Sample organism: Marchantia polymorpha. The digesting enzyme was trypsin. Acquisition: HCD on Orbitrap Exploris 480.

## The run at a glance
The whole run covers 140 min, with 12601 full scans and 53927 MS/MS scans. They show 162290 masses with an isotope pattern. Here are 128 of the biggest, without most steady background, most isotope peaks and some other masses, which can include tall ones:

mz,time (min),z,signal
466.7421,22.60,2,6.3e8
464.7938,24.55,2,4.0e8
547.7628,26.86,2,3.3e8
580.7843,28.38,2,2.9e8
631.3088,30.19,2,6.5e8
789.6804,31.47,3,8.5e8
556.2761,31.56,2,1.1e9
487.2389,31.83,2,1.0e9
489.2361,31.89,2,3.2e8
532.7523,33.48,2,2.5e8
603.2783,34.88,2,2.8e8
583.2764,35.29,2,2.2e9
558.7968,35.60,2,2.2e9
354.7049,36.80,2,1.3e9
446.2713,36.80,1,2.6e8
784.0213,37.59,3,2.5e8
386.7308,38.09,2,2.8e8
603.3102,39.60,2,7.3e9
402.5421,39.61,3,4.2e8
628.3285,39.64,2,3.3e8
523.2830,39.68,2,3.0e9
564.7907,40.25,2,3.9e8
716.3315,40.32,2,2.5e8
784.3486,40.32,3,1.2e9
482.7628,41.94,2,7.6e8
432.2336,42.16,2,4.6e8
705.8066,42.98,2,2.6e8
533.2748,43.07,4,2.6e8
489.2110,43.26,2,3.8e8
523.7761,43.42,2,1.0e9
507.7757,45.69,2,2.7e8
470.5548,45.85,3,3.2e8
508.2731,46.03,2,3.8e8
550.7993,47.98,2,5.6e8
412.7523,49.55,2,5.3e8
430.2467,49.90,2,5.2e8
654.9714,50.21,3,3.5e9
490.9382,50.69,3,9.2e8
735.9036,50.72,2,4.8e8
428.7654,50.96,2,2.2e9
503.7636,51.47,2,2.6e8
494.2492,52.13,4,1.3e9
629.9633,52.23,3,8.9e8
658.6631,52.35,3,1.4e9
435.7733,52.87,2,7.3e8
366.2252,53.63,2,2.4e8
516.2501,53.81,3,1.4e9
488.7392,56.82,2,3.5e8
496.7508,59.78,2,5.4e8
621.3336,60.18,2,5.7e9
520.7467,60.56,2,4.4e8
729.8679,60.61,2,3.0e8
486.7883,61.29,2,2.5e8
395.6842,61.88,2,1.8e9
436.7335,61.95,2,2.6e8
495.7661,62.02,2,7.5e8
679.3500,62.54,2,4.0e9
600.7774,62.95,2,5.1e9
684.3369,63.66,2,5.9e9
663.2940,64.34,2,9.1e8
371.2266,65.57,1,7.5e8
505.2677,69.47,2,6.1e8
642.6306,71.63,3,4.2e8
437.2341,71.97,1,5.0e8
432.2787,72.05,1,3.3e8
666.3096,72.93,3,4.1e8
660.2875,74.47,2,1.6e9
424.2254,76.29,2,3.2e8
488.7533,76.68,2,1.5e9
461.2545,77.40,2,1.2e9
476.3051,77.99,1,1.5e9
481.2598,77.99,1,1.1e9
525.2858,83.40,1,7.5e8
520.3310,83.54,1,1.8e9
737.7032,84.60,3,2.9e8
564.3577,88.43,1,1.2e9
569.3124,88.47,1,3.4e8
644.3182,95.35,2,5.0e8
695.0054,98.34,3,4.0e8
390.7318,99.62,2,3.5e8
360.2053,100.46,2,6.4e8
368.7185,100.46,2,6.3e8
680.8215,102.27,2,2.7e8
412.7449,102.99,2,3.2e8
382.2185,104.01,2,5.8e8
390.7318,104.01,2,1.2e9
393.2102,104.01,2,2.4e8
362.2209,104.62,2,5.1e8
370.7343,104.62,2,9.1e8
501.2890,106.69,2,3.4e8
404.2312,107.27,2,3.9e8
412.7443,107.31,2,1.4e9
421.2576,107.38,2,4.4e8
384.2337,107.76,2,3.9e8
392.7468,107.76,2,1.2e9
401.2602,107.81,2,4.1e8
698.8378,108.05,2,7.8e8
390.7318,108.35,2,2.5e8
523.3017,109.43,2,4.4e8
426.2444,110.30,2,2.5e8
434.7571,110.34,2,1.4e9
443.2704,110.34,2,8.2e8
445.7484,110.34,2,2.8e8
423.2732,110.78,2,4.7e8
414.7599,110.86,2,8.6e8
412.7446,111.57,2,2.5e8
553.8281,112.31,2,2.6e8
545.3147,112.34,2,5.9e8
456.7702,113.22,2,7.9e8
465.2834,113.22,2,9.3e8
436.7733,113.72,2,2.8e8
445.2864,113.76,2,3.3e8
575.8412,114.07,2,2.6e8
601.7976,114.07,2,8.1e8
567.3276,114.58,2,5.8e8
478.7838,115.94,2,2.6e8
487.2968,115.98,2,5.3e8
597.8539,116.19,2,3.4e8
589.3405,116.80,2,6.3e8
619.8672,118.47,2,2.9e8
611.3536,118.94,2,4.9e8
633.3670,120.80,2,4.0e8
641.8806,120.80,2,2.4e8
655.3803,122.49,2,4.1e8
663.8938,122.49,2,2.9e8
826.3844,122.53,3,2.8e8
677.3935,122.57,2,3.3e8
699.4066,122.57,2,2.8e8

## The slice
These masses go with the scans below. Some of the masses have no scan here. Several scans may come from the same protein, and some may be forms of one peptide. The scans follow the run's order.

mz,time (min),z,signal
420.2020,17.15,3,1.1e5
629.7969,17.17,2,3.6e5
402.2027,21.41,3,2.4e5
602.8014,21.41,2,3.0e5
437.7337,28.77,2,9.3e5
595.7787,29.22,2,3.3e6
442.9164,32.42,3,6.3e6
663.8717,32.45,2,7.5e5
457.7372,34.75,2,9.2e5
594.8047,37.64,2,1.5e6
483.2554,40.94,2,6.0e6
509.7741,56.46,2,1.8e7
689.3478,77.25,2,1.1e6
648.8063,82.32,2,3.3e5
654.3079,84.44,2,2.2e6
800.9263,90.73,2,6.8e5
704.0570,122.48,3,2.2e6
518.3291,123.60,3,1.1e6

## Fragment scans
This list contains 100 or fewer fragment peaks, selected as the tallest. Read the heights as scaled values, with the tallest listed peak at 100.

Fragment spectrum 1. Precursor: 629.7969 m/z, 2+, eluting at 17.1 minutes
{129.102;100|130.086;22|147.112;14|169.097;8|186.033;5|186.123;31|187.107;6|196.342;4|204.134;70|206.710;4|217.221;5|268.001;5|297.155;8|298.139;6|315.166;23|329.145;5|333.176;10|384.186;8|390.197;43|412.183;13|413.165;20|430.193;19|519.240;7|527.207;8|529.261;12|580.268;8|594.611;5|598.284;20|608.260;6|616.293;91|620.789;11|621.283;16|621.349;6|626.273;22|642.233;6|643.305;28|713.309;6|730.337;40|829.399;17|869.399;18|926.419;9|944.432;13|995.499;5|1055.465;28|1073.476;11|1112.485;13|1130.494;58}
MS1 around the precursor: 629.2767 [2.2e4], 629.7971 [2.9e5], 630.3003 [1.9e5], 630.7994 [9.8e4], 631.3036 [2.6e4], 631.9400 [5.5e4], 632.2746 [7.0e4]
Peaks accounted for: 147.112 y1 | 204.134 y2 | 333.176 y3 | 390.197 y4 | 519.240 y5 | 616.293 y6 | 730.337 y7 | 829.399 y8 | 944.432 y9 | 1073.476 y10 | 1130.494 y11 | 186.123 b2 | 315.166 b3 | 430.193 b4 | 529.261 b5 | 643.305 b6 | 869.399 b8 | 926.419 b9 | 1055.465 b10 | 1112.485 b11 | 129.102 y1-H2O | 130.086 y1-NH3 | 187.107 y2-NH3 | 598.284 y6-H2O | 713.309 y7-NH3 | 169.097 b2-NH3 | 297.155 b3-H2O | 298.139 b3-NH3 | 412.183 b4-H2O | 413.165 b4-NH3 | 626.273 b6-NH3 | 620.789 prec-H2O++ | 621.283 prec-NH3++ | 329.145 internal-DVN
Suggested sequence: KGEDVNPEGEGK 99%

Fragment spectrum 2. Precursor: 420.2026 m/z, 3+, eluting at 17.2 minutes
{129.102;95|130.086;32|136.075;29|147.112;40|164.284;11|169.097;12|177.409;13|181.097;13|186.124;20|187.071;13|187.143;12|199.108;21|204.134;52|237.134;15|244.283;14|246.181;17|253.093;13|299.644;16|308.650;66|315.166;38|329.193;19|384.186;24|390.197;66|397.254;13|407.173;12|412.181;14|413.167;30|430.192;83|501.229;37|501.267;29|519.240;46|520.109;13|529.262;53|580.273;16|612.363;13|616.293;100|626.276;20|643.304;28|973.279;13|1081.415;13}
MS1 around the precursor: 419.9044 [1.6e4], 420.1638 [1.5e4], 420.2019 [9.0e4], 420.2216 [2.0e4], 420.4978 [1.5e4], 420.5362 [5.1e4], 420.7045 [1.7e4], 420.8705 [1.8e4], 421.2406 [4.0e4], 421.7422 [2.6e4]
The same neutral mass as scan 1, in a different charge state and at about the same time. The peaks in common include scan 1's b4, b5, b6, y1, y2, y4, y5 and y6.
Peaks accounted for: 147.112 y1 | 204.134 y2 | 390.197 y4 | 519.240 y5 | 616.293 y6 | 308.650 y6++ | 186.124 b2 | 315.166 b3 | 430.192 b4 | 529.262 b5 | 643.304 b6 | 129.102 y1-H2O | 130.086 y1-NH3 | 501.229 y5-H2O | 299.644 y6-H2O++ | 169.097 b2-NH3 | 412.181 b4-H2O | 413.167 b4-NH3 | 626.276 b6-NH3 | 501.267 a5 | 187.071 internal-GE
Suggested sequence: KGEDVNPEGEGK 99%

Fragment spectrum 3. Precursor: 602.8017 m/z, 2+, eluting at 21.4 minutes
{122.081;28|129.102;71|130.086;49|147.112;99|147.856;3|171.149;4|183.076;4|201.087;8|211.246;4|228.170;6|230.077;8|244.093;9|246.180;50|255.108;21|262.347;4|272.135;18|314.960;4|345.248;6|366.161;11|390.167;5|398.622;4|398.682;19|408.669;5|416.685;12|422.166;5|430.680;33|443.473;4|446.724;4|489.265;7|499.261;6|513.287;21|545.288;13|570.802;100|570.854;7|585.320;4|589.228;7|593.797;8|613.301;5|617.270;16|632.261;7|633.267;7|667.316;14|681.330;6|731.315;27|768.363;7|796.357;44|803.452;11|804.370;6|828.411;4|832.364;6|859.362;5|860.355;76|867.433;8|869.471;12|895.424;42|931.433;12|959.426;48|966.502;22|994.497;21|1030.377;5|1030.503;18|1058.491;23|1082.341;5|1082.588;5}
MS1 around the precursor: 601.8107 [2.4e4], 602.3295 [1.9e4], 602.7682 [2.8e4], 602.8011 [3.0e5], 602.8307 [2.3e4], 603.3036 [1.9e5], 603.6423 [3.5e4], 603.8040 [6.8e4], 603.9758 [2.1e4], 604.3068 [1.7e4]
Peaks accounted for: 147.112 y1 | 246.180 y2 | 345.248 y3 | 545.288 y9++ | 272.135 b2 | 617.270 b5 | 731.315 b6 | 366.161 b6++ | 860.355 b7 | 430.680 b7++ | 959.426 b8 | 1058.491 b9 | 129.102 y1-H2O | 130.086 y1-NH3 | 228.170 y2-H2O | 869.471 y8-CH4SO | 513.287 y9-CH4SO++ | 255.108 b2-NH3 | 667.316 b6-CH4SO | 796.357 b7-CH4SO | 422.166 b7-NH3++ | 895.424 b8-CH4SO | 994.497 b9-CH4SO | 832.364 a7 | 931.433 a8 | 1030.503 a9 | 570.802 prec-CH4SO++ | 593.797 prec-H2O++ | 244.093 internal-NE | 589.228 internal-PTM[+15.9949]NE
Suggested sequence: DRPTM[+15.9949]NEVVK 99%

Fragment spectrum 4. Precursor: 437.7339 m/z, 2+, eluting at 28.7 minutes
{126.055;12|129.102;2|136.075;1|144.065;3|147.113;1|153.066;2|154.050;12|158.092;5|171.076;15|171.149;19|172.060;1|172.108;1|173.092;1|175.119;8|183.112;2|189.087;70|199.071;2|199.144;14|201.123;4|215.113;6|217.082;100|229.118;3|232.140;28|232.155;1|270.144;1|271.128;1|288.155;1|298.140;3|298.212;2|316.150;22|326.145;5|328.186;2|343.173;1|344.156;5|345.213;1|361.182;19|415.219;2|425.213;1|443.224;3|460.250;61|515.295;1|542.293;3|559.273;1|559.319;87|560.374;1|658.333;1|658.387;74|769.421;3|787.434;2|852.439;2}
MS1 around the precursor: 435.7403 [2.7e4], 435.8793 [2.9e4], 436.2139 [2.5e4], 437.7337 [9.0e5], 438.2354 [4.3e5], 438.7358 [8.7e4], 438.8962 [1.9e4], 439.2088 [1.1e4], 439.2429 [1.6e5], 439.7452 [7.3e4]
Peaks accounted for: 175.119 y1 | 232.140 y2 | 361.182 y3 | 460.250 y4 | 559.319 y5 | 658.387 y6 | 787.434 y7 | 217.082 b2 | 316.150 b3 | 415.219 b4 | 158.092 y1-NH3 | 215.113 y2-NH3 | 343.173 y3-H2O | 344.156 y3-NH3 | 443.224 y4-NH3 | 542.293 y5-NH3 | 769.421 y7-H2O | 199.071 b2-H2O | 298.140 b3-H2O | 189.087 a2 | 288.155 a3 | 171.149 internal-VV-CO | 199.144 internal-VV | 201.123 internal-EV-CO | 229.118 internal-EV | 298.212 internal-VVV | 328.186 internal-EVV
Suggested sequence: SEVVVEGR 99%

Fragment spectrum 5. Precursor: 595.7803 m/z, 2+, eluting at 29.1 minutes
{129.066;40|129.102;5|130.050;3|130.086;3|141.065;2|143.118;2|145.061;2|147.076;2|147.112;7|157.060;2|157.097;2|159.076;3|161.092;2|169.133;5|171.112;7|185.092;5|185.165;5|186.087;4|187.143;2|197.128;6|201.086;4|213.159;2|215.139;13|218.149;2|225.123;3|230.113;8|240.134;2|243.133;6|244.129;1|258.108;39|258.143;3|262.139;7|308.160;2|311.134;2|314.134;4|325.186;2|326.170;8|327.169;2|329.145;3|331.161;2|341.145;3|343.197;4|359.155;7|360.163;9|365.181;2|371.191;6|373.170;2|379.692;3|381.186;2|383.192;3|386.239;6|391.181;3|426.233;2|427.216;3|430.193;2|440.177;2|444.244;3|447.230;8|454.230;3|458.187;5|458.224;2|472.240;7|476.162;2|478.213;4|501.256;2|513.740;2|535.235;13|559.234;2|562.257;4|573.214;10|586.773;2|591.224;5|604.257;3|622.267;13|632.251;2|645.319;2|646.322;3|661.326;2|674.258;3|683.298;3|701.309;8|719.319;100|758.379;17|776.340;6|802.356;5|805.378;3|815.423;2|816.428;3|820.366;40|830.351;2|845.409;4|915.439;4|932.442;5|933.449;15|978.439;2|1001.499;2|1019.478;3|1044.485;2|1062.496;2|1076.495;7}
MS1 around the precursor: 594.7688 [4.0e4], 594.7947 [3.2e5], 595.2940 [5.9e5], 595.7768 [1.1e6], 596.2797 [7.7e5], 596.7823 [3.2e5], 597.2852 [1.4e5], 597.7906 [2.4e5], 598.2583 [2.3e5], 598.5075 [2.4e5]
Peaks accounted for: 147.112 y1 | 262.139 y2 | 391.181 y3 | 478.213 y4 | 535.235 y5 | 622.267 y6 | 719.319 y7 | 360.163 y7++ | 820.366 y8 | 933.449 y9 | 1062.496 y10 | 129.066 b2 | 258.108 b3 | 371.191 b4 | 472.240 b5 | 129.102 y1-H2O | 130.086 y1-NH3 | 244.129 y2-H2O | 373.170 y3-H2O | 604.257 y6-H2O | 701.309 y7-H2O | 802.356 y8-H2O | 915.439 y9-H2O | 458.224 y9-H2O++ | 1044.485 y10-H2O | 454.230 b5-H2O | 230.113 a3 | 343.197 a4 | 444.244 a5 | 586.773 prec-H2O++ | 145.061 internal-SG | 157.097 internal-PS-CO | 185.092 internal-PS | 187.143 internal-LT-CO | 197.128 internal-LT-H2O | 201.086 internal-AE | 215.139 internal-LT | 225.123 internal-EL-H2O | 243.133 internal-EL | 329.145 internal-PSGS | 458.187 internal-PSGSE | 573.214 internal-PSGSED
Suggested sequence: GAELTPSGSEDK 99%

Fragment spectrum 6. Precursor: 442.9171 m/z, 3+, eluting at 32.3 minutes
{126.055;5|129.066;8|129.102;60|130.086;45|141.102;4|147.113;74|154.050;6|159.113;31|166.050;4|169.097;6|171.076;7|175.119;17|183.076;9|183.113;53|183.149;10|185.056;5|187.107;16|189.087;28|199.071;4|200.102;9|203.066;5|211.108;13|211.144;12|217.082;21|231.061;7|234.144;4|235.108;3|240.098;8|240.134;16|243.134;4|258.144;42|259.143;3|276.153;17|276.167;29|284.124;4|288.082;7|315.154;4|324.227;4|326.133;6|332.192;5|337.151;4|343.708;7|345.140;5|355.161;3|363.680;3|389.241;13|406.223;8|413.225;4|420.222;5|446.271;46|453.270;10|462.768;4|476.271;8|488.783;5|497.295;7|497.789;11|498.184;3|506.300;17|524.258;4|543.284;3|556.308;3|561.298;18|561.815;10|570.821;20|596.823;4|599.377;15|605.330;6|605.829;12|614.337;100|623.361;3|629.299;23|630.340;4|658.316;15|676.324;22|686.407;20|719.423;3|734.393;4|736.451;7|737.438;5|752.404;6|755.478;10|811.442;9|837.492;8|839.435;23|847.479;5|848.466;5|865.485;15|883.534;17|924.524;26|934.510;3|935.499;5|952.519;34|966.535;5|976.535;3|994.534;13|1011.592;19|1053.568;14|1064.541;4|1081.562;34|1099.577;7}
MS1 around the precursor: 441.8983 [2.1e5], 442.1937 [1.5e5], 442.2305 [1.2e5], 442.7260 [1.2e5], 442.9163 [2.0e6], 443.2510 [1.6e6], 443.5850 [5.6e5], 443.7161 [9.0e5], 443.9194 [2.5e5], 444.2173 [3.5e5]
Peaks accounted for: 147.113 y1 | 276.153 y2 | 389.241 y3 | 599.377 y5 | 755.478 y6 | 883.534 y7 | 1011.592 y8 | 506.300 y8++ | 570.821 y9++ | 614.337 y10++ | 187.107 b2 | 129.102 y1-H2O | 130.086 y1-NH3 | 258.144 y2-H2O | 497.295 y8-H2O++ | 497.789 y8-NH3++ | 561.815 y9-H2O++ | 605.330 y10-H2O++ | 605.829 y10-NH3++ | 169.097 b2-H2O | 159.113 a2 | 324.227 internal-PLL | 345.140 internal-SEQ | 413.225 internal-QQR | 453.270 internal-PLLE
Suggested sequence: VSEQQRPLLEK 99%

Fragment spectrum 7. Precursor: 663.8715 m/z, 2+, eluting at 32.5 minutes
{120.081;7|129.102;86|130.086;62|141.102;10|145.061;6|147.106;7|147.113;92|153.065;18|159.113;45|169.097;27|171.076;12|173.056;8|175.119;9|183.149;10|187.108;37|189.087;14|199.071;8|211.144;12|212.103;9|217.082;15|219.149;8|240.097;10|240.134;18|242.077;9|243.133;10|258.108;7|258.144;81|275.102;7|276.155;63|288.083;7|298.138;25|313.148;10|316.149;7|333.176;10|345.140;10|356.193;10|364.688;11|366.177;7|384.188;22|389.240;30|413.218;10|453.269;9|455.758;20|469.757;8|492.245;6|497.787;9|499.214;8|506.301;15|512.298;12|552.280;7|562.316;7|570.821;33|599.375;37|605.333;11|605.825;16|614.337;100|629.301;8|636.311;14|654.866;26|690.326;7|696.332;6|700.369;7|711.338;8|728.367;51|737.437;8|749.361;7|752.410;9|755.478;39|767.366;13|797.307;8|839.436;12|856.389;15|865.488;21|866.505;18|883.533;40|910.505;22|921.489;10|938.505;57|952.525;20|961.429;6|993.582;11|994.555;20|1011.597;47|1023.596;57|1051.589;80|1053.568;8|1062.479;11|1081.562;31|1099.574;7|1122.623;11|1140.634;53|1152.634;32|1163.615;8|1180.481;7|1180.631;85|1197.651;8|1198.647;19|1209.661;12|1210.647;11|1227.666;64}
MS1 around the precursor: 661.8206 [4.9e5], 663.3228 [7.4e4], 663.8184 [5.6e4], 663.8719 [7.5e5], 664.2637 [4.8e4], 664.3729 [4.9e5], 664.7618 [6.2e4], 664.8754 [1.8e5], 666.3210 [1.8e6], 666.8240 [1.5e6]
The same neutral mass as scan 6, in a different charge state and at about the same time. The peaks in common include that scan's y3, y5, y6, y7, y8, y8++, y9++ and y10++.
Peaks accounted for: 147.113 y1 | 276.155 y2 | 389.240 y3 | 599.375 y5 | 755.478 y6 | 883.533 y7 | 1011.597 y8 | 506.301 y8++ | 1140.634 y9 | 570.821 y9++ | 1227.666 y10 | 614.337 y10++ | 187.108 b2 | 316.149 b3 | 728.367 b6 | 364.688 b6++ | 413.218 b7++ | 938.505 b8 | 469.757 b8++ | 1051.589 b9 | 1180.631 b10 | 129.102 y1-H2O | 130.086 y1-NH3 | 258.144 y2-H2O | 866.505 y7-NH3 | 993.582 y8-H2O | 497.787 y8-NH3++ | 1122.623 y9-H2O | 1209.661 y10-H2O | 1210.647 y10-NH3 | 605.333 y10-H2O++ | 605.825 y10-NH3++ | 169.097 b2-H2O | 298.138 b3-H2O | 711.338 b6-NH3 | 1163.615 b10-NH3 | 159.113 a2 | 700.369 a6 | 910.505 a8 | 1023.596 a9 | 1152.634 a10 | 654.866 prec-H2O++ | 183.149 internal-PL-CO | 189.087 internal-SE-CO | 199.071 internal-SE-H2O | 211.144 internal-PL | 217.082 internal-SE | 240.097 internal-EQ-H2O | 243.133 internal-LE | 258.108 internal-EQ | 345.140 internal-SEQ | 453.269 internal-PLLE
Suggested sequence: VSEQQRPLLEK 99%

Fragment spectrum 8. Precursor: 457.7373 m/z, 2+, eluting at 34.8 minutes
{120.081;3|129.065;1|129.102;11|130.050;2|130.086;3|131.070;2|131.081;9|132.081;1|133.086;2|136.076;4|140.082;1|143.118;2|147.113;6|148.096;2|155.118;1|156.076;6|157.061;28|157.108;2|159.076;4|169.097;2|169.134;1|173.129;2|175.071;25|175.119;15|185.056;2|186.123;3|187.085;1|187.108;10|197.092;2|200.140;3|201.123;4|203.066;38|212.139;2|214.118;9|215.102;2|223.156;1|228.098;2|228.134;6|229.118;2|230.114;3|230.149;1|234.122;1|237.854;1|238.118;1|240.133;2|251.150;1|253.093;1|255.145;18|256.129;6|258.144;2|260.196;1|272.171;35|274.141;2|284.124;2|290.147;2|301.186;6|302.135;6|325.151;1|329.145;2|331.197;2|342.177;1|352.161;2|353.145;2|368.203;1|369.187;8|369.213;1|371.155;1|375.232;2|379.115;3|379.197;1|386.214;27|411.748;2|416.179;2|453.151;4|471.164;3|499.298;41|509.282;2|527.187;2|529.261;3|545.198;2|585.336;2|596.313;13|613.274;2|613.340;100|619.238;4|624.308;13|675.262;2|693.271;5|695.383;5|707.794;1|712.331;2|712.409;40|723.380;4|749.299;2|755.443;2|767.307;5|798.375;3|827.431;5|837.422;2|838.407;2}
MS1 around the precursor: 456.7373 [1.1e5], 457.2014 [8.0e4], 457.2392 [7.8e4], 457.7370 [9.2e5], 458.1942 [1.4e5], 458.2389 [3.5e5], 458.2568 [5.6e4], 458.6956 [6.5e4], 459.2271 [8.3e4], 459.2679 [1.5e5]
Peaks accounted for: 175.119 y1 | 272.171 y2 | 386.214 y3 | 499.298 y4 | 613.340 y5 | 712.409 y6 | 827.431 y7 | 203.066 b2 | 302.135 b3 | 416.179 b4 | 529.261 b5 | 157.108 y1-H2O | 255.145 y2-NH3 | 368.203 y3-H2O | 369.187 y3-NH3 | 596.313 y5-NH3 | 695.383 y6-NH3 | 185.056 b2-H2O | 284.124 b3-H2O | 175.071 a2 | 274.141 a3 | 186.123 internal-VN-CO | 187.108 internal-DV-CO | 200.140 internal-NL-CO | 214.118 internal-VN | 215.102 internal-DV | 228.134 internal-NL | 329.145 internal-DVN | 342.177 internal-NLN
Suggested sequence: SDVNLNPR 99%

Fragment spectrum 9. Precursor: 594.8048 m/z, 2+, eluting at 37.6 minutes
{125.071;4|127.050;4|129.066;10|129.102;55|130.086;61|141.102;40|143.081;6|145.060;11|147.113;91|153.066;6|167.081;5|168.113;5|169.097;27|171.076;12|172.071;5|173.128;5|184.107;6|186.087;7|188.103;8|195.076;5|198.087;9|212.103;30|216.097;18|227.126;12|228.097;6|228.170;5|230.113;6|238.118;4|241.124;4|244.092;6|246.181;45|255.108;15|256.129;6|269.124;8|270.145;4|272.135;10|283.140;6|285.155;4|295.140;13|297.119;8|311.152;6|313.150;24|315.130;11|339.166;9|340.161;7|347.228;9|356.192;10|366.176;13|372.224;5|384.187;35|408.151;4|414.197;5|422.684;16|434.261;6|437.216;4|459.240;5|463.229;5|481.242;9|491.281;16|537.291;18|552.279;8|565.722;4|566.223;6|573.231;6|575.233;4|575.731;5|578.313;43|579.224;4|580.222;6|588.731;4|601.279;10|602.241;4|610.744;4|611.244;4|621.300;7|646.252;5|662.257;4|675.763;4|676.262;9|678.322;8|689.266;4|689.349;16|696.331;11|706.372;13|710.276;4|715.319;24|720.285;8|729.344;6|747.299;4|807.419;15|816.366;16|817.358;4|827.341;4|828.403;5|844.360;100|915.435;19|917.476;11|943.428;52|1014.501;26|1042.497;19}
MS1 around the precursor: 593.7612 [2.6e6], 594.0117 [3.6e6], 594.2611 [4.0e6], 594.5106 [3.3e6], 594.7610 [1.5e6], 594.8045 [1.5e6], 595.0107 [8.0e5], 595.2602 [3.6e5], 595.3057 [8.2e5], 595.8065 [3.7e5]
Compared with scan 3, this peptide measures about 15.99 Da lighter. Recurring here: scan 3's b2, y1 and y2. Moved by the same mass, divided by the ion's charge: scan 3's b5 to 601.279, b6 to 715.319, b7 to 844.360, b7++ to 422.684, b8 to 943.428.
Peaks accounted for: 147.113 y1 | 246.181 y2 | 917.476 y8 | 459.240 y8++ | 537.291 y9++ | 272.135 b2 | 601.279 b5 | 715.319 b6 | 844.360 b7 | 422.684 b7++ | 943.428 b8 | 1042.497 b9 | 129.102 y1-H2O | 130.086 y1-NH3 | 228.170 y2-H2O | 255.108 b2-NH3 | 827.341 b7-NH3 | 816.366 a7 | 915.435 a8 | 1014.501 a9 | 573.231 internal-PTMNE
Suggested sequence: DRPTMNEVVK 99%

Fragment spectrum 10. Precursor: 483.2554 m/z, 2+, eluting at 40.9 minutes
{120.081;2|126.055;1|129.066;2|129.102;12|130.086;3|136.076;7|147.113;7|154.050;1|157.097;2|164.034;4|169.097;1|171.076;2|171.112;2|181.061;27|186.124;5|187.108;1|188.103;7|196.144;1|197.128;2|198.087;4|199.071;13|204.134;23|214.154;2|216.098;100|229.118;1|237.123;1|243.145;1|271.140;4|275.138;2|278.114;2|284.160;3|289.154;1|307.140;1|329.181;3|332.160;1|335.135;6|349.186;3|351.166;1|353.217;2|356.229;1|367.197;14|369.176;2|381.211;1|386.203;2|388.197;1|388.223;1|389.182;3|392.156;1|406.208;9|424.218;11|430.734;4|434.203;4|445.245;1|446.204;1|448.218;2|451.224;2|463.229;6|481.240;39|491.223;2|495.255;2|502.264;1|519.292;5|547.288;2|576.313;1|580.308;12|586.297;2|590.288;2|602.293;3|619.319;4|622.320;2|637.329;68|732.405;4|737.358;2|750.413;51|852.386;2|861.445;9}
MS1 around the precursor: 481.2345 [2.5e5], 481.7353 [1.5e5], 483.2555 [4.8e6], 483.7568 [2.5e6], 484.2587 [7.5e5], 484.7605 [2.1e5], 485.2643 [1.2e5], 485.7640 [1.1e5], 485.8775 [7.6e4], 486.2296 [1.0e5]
Peaks accounted for: 147.113 y1 | 204.134 y2 | 367.197 y3 | 424.218 y4 | 481.240 y5 | 580.308 y6 | 637.329 y7 | 750.413 y8 | 216.098 b2 | 329.181 b3 | 386.203 b4 | 129.102 y1-H2O | 130.086 y1-NH3 | 186.124 y2-H2O | 187.108 y2-NH3 | 349.186 y3-H2O | 406.208 y4-H2O | 861.445 y9-NH3 | 198.087 b2-H2O | 199.071 b2-NH3 | 369.176 b4-NH3 | 188.103 a2 | 157.097 internal-GV | 171.112 internal-IG | 271.140 internal-GVGG | 278.114 internal-GGY | 335.135 internal-GGYG | 136.076 Y immonium
Suggested sequence: SQIGVGGYGK 99%

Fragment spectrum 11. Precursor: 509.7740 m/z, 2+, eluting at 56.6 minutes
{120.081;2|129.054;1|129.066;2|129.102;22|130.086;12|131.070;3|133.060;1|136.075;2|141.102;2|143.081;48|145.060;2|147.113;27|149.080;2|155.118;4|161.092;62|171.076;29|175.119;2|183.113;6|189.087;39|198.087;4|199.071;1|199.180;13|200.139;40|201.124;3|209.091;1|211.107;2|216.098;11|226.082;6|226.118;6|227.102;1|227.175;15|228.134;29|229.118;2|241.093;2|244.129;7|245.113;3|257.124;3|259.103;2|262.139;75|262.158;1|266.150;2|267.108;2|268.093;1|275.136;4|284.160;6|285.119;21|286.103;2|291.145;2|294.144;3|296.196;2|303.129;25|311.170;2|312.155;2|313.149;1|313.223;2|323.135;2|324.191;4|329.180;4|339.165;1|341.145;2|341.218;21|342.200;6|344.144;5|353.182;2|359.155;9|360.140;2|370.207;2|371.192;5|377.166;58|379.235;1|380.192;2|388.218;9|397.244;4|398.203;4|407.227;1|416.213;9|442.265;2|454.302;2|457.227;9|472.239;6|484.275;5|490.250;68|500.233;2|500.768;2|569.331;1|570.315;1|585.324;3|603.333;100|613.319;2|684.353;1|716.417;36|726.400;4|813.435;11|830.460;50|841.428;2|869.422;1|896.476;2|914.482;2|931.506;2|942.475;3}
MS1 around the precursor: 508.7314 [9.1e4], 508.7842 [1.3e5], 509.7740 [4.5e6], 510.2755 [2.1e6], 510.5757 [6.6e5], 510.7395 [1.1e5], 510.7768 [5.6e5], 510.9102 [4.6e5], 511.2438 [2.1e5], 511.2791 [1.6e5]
Peaks accounted for: 147.113 y1 | 262.139 y2 | 377.166 y3 | 490.250 y4 | 603.333 y5 | 716.417 y6 | 830.460 y7 | 931.506 y8 | 189.087 b2 | 303.129 b3 | 416.213 b4 | 129.102 y1-H2O | 130.086 y1-NH3 | 244.129 y2-H2O | 245.113 y2-NH3 | 359.155 y3-H2O | 360.140 y3-NH3 | 472.239 y4-H2O | 585.324 y5-H2O | 813.435 y7-NH3 | 914.482 y8-NH3 | 171.076 b2-H2O | 285.119 b3-H2O | 286.103 b3-NH3 | 398.203 b4-H2O | 161.092 a2 | 275.136 a3 | 388.218 a4 | 500.768 prec-H2O++ | 198.087 internal-TN-H2O | 199.180 internal-IL-CO | 200.139 internal-NI-CO | 201.124 internal-LD-CO | 216.098 internal-TN | 227.175 internal-IL | 228.134 internal-NI | 229.118 internal-LD | 311.170 internal-TNI-H2O | 329.180 internal-TNI | 341.218 internal-NIL | 342.200 internal-LLD | 344.144 internal-LDD | 442.265 internal-TNIL | 454.302 internal-NILL | 457.227 internal-LLDD
Suggested sequence: STNILLDDK 99%

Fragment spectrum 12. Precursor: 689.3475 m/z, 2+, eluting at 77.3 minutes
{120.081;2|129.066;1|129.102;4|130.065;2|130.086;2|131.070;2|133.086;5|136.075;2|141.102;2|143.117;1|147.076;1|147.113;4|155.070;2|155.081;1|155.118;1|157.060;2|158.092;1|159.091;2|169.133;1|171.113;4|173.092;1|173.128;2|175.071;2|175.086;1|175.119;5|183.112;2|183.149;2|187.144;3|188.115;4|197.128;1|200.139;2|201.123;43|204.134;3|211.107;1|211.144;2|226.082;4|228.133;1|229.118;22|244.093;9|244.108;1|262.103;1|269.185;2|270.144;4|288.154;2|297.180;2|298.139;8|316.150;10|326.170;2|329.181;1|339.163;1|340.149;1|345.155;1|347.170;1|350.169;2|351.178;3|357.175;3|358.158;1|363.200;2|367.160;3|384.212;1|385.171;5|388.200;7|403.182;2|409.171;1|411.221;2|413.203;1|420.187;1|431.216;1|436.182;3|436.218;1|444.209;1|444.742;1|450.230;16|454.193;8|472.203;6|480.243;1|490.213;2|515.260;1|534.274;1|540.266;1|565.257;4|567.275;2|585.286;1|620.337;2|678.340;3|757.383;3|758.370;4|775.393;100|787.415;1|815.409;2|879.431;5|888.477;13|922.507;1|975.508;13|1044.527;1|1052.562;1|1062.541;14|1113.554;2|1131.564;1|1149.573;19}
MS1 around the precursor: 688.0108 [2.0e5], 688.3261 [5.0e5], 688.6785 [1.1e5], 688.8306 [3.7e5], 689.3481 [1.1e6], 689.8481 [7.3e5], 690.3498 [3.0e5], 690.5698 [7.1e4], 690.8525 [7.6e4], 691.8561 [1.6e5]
Peaks accounted for: 175.119 y1 | 363.200 y3 | 450.230 y4 | 565.257 y5 | 678.340 y6 | 775.393 y7 | 388.200 y7++ | 888.477 y8 | 444.742 y8++ | 975.508 y9 | 1062.541 y10 | 1149.573 y11 | 229.118 b2 | 316.150 b3 | 403.182 b4 | 490.213 b5 | 158.092 y1-NH3 | 757.383 y7-H2O | 758.370 y7-NH3 | 1044.527 y10-H2O | 1131.564 y11-H2O | 211.107 b2-H2O | 298.139 b3-H2O | 385.171 b4-H2O | 472.203 b5-H2O | 585.286 b6-H2O | 201.123 a2 | 288.154 a3 | 147.076 internal-SS-CO | 157.060 internal-SS-H2O | 175.071 internal-SS | 183.149 internal-LP-CO | 211.144 internal-LP | 244.093 internal-SSS-H2O | 262.103 internal-SSS | 326.170 internal-PLD | 413.203 internal-PLDS
Suggested sequence: DLSSSLPLDSSTR 99%

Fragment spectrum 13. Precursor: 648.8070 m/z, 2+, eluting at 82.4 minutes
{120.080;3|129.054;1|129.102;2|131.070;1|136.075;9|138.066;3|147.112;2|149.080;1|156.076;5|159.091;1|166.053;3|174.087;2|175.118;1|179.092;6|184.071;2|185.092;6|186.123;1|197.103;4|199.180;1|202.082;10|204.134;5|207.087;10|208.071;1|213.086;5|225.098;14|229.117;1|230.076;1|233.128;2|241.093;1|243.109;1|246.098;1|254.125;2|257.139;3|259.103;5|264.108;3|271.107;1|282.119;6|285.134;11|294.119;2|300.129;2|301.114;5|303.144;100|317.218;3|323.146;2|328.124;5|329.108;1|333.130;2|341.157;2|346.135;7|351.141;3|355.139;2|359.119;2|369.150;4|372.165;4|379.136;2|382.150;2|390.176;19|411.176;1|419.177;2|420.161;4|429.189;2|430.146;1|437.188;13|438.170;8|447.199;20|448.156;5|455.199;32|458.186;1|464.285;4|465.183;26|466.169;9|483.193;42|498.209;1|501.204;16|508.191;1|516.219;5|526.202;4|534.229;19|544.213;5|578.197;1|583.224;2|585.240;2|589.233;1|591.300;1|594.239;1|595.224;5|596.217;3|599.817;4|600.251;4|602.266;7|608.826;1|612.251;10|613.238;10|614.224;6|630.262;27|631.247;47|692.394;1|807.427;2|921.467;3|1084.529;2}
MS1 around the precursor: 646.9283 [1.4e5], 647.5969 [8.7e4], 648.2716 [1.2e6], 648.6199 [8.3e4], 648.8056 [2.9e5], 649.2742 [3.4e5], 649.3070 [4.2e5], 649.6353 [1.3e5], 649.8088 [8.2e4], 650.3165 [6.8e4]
Peaks accounted for: 147.112 y1 | 204.134 y2 | 317.218 y3 | 464.285 y4 | 692.394 y6 | 807.427 y7 | 921.467 y8 | 1084.529 y9 | 591.300 y10++ | 213.086 b2 | 129.102 y1-H2O | 186.123 y2-H2O | 185.092 a2 | 120.080 F immonium | 136.075 Y immonium
Suggested sequence: DPYNDEVFLGK 90%

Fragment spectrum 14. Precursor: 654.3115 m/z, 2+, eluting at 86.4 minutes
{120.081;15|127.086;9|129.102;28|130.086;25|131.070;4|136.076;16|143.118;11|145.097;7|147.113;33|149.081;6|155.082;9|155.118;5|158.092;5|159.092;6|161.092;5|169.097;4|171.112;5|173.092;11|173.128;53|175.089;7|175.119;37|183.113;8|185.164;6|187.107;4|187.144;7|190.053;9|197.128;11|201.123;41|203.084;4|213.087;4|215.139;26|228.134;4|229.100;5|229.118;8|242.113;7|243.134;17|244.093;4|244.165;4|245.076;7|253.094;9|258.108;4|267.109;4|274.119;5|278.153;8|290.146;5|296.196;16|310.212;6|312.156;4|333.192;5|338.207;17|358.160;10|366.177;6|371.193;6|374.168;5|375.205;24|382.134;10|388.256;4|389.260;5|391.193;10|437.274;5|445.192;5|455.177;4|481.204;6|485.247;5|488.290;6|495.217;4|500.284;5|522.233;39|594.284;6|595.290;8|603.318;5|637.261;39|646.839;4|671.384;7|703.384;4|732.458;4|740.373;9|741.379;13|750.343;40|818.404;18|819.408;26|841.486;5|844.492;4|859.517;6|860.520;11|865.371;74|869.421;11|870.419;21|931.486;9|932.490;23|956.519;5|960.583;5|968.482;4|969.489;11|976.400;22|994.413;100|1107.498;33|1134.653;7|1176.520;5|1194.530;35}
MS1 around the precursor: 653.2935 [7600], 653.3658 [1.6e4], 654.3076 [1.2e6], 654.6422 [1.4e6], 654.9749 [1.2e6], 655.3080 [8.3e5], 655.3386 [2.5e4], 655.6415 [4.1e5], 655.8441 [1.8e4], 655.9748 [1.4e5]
Peaks accounted for: 175.119 y1 | 290.146 y2 | 391.193 y3 | 522.233 y4 | 637.261 y5 | 750.343 y6 | 865.371 y7 | 994.413 y8 | 1107.498 y9 | 1194.530 y10 | 201.123 b2 | 158.092 y1-NH3 | 374.168 y3-NH3 | 976.400 y8-H2O | 1176.520 y10-H2O | 183.113 b2-H2O | 296.196 b3-H2O | 173.128 a2 | 215.139 internal-IE-CO | 229.118 internal-DI | 243.134 internal-IE | 245.076 internal-ED | 358.160 internal-IED | 445.192 internal-SIED
Suggested sequence: LSIEDIDMTDR 99%

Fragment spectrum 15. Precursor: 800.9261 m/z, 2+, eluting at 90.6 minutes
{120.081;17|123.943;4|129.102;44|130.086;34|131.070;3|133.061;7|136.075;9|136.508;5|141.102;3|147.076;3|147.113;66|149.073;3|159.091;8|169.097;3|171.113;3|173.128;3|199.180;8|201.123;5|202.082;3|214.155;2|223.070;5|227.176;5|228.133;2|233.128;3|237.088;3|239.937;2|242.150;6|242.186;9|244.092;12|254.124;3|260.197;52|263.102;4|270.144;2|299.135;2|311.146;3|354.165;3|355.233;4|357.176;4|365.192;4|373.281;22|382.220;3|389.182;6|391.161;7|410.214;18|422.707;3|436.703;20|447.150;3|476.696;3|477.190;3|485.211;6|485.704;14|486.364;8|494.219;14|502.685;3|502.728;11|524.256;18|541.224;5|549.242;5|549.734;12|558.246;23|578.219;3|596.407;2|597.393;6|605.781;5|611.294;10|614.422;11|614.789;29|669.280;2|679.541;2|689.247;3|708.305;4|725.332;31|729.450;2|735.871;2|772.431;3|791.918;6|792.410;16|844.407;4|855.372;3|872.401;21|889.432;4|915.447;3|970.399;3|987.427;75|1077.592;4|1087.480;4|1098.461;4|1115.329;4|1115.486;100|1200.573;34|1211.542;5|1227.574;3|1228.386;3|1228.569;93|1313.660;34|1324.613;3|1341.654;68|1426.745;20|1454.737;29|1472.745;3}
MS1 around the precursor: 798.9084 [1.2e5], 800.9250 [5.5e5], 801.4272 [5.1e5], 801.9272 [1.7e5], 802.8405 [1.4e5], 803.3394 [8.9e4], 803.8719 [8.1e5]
Peaks accounted for: 147.113 y1 | 260.197 y2 | 373.281 y3 | 486.364 y4 | 614.422 y5 | 729.450 y6 | 1077.592 y9 | 254.124 b2 | 311.146 b3 | 410.214 b4 | 524.256 b5 | 611.294 b6 | 725.332 b7 | 872.401 b8 | 436.703 b8++ | 987.427 b9 | 494.219 b9++ | 1115.486 b10 | 558.246 b10++ | 1228.569 b11 | 614.789 b11++ | 1341.654 b12 | 1454.737 b13 | 129.102 y1-H2O | 130.086 y1-NH3 | 242.186 y2-H2O | 597.393 y5-NH3 | 708.305 b7-NH3 | 354.165 b7-H2O++ | 855.372 b8-NH3 | 970.399 b9-NH3 | 485.211 b9-H2O++ | 485.704 b9-NH3++ | 1098.461 b10-NH3 | 549.242 b10-H2O++ | 549.734 b10-NH3++ | 1211.542 b11-NH3 | 605.781 b11-H2O++ | 382.220 a4 | 844.407 a8 | 1200.573 a11 | 1313.660 a12 | 1426.745 a13 | 791.918 prec-H2O++ | 792.410 prec-NH3++ | 199.180 internal-LL-CO | 202.082 internal-NS | 214.155 internal-QL-CO | 227.176 internal-LL | 242.150 internal-QL | 244.092 internal-DQ | 263.102 internal-FD | 355.233 internal-QLL | 357.176 internal-DQL | 391.161 internal-FDQ | 120.081 F immonium
Suggested sequence: RN[-17.0265]GVNSNFDQLLLK 70%

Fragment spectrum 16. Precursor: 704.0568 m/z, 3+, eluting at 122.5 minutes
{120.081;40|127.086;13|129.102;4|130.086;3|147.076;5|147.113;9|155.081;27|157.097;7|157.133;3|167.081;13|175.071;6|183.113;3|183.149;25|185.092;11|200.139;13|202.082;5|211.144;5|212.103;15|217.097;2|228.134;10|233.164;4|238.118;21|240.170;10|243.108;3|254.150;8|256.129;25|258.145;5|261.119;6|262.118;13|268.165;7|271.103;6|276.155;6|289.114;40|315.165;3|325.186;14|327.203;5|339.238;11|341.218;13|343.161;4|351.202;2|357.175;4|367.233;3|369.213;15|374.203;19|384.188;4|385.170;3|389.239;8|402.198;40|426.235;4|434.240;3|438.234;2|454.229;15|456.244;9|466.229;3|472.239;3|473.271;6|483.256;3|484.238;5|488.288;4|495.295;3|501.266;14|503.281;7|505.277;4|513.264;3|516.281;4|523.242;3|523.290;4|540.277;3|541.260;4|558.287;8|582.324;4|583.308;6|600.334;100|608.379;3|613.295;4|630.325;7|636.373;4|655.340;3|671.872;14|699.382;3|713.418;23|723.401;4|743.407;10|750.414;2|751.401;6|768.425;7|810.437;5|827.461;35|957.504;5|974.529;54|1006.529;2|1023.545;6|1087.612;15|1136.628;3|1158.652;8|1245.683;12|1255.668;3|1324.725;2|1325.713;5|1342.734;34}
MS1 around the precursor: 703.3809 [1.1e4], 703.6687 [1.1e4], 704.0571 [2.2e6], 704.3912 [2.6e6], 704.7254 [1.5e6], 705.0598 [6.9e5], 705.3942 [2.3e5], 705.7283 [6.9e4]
Peaks accounted for: 147.113 y1 | 276.155 y2 | 389.239 y3 | 503.281 y4 | 600.334 y5 | 713.418 y6 | 827.461 y7 | 974.529 y8 | 1087.612 y9 | 1158.652 y10 | 1245.683 y11 | 1342.734 y12 | 671.872 y12++ | 175.071 b2 | 289.114 b3 | 402.198 b4 | 501.266 b5 | 558.287 b6 | 655.340 b7 | 768.425 b8 | 1023.545 b11 | 1136.628 b12 | 129.102 y1-H2O | 130.086 y1-NH3 | 258.145 y2-H2O | 582.324 y5-H2O | 583.308 y5-NH3 | 810.437 y7-NH3 | 957.504 y8-NH3 | 1324.725 y12-H2O | 1325.713 y12-NH3 | 271.103 b3-H2O | 384.188 b4-H2O | 385.170 b4-NH3 | 483.256 b5-H2O | 484.238 b5-NH3 | 540.277 b6-H2O | 541.260 b6-NH3 | 750.414 b8-H2O | 751.401 b8-NH3 | 147.076 a2 | 261.119 a3 | 374.203 a4 | 473.271 a5 | 127.086 internal-GP-CO | 155.081 internal-GP | 157.097 internal-VG | 167.081 internal-PS-H2O | 183.149 internal-PI-CO | 185.092 internal-PS | 200.139 internal-NL-CO | 202.082 internal-SN | 211.144 internal-PI | 212.103 internal-PN | 228.134 internal-NL | 238.118 internal-PSA-H2O | 254.150 internal-VGP | 256.129 internal-PSA | 262.118 internal-FN | 268.165 internal-GPI | 315.165 internal-SNL | 325.186 internal-NLP | 327.203 internal-NLV | 357.175 internal-NLE | 367.233 internal-LVGP | 369.213 internal-IPSA | 454.229 internal-PNLE | 488.288 internal-IFNL | 516.281 internal-PSAIF | 630.325 internal-PSAIFN | 120.081 F immonium
Suggested sequence: SSNLVGPIPSAIFNLPNLEK 99%

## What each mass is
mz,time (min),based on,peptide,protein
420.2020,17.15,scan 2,KGEDVNPEGEGK,CBM20 domain-containing protein (A0AAF6C015)
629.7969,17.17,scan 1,KGEDVNPEGEGK,CBM20 domain-containing protein (A0AAF6C015)
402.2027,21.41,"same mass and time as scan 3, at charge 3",DRPTM[+15.9949]NEVVK,non-specific serine/threonine protein kinase (A0A176WAC8)
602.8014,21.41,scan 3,DRPTM[+15.9949]NEVVK,non-specific serine/threonine protein kinase (A0A176WAC8)
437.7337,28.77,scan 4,SEVVVEGR,CBM20 domain-containing protein (A0AAF6C015)
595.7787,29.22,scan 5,GAELTPSGSEDK,Choline transporter-like protein (A0A176WA35)
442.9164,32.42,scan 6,VSEQQRPLLEK,Choline transporter-like protein (A0A176WA35)
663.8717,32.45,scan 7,VSEQQRPLLEK,Choline transporter-like protein (A0A176WA35)
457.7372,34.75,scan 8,SDVNLNPR,CBM20 domain-containing protein (A0AAF6C015)
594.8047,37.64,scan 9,DRPTMNEVVK,non-specific serine/threonine protein kinase (A0A176WAC8)
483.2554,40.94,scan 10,SQIGVGGYGK,non-specific serine/threonine protein kinase (A0A176WAC8)
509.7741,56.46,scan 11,STNILLDDK,non-specific serine/threonine protein kinase (A0A176WAC8)
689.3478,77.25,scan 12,DLSSSLPLDSSTR,CBM20 domain-containing protein (A0AAF6C015)
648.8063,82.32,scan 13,DPYNDEVFLGK,non-specific serine/threonine protein kinase (A0A176WAC8)
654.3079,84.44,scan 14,LSIEDIDMTDR,CBM20 domain-containing protein (A0AAF6C015)
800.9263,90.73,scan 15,RN[-17.0265]GVNSNFDQLLLK (uncertain),"non-specific serine/threonine protein kinase (A0A176WAC8), if the peptide is right"
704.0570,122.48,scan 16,SSNLVGPIPSAIFNLPNLEK,non-specific serine/threonine protein kinase (A0A176WAC8)
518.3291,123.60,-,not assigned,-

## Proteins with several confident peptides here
- Scans 1, 2, 4, 8, 12 and 14: 5 peptides of CBM20 domain-containing protein (Mp_7g15630, A0AAF6C015). These scans cover residues 110-121, 327-337, 356-376 and 655-662 of its 1428 residues.
- Scans 3, 9, 10, 11, 13 and 16: 5 peptides of non-specific serine/threonine protein kinase (AXG93_1626s1030, A0A176WAC8). These scans cover residues 351-370, 685-694, 808-816, 939-948 and 974-984 of its 1003 residues. Scan 15 may belong here too.
- Scans 5, 6 and 7: 2 peptides of Choline transporter-like protein (AXG93_2960s1450, A0A176WA35). These scans cover residues 2-24 of its 570 residues.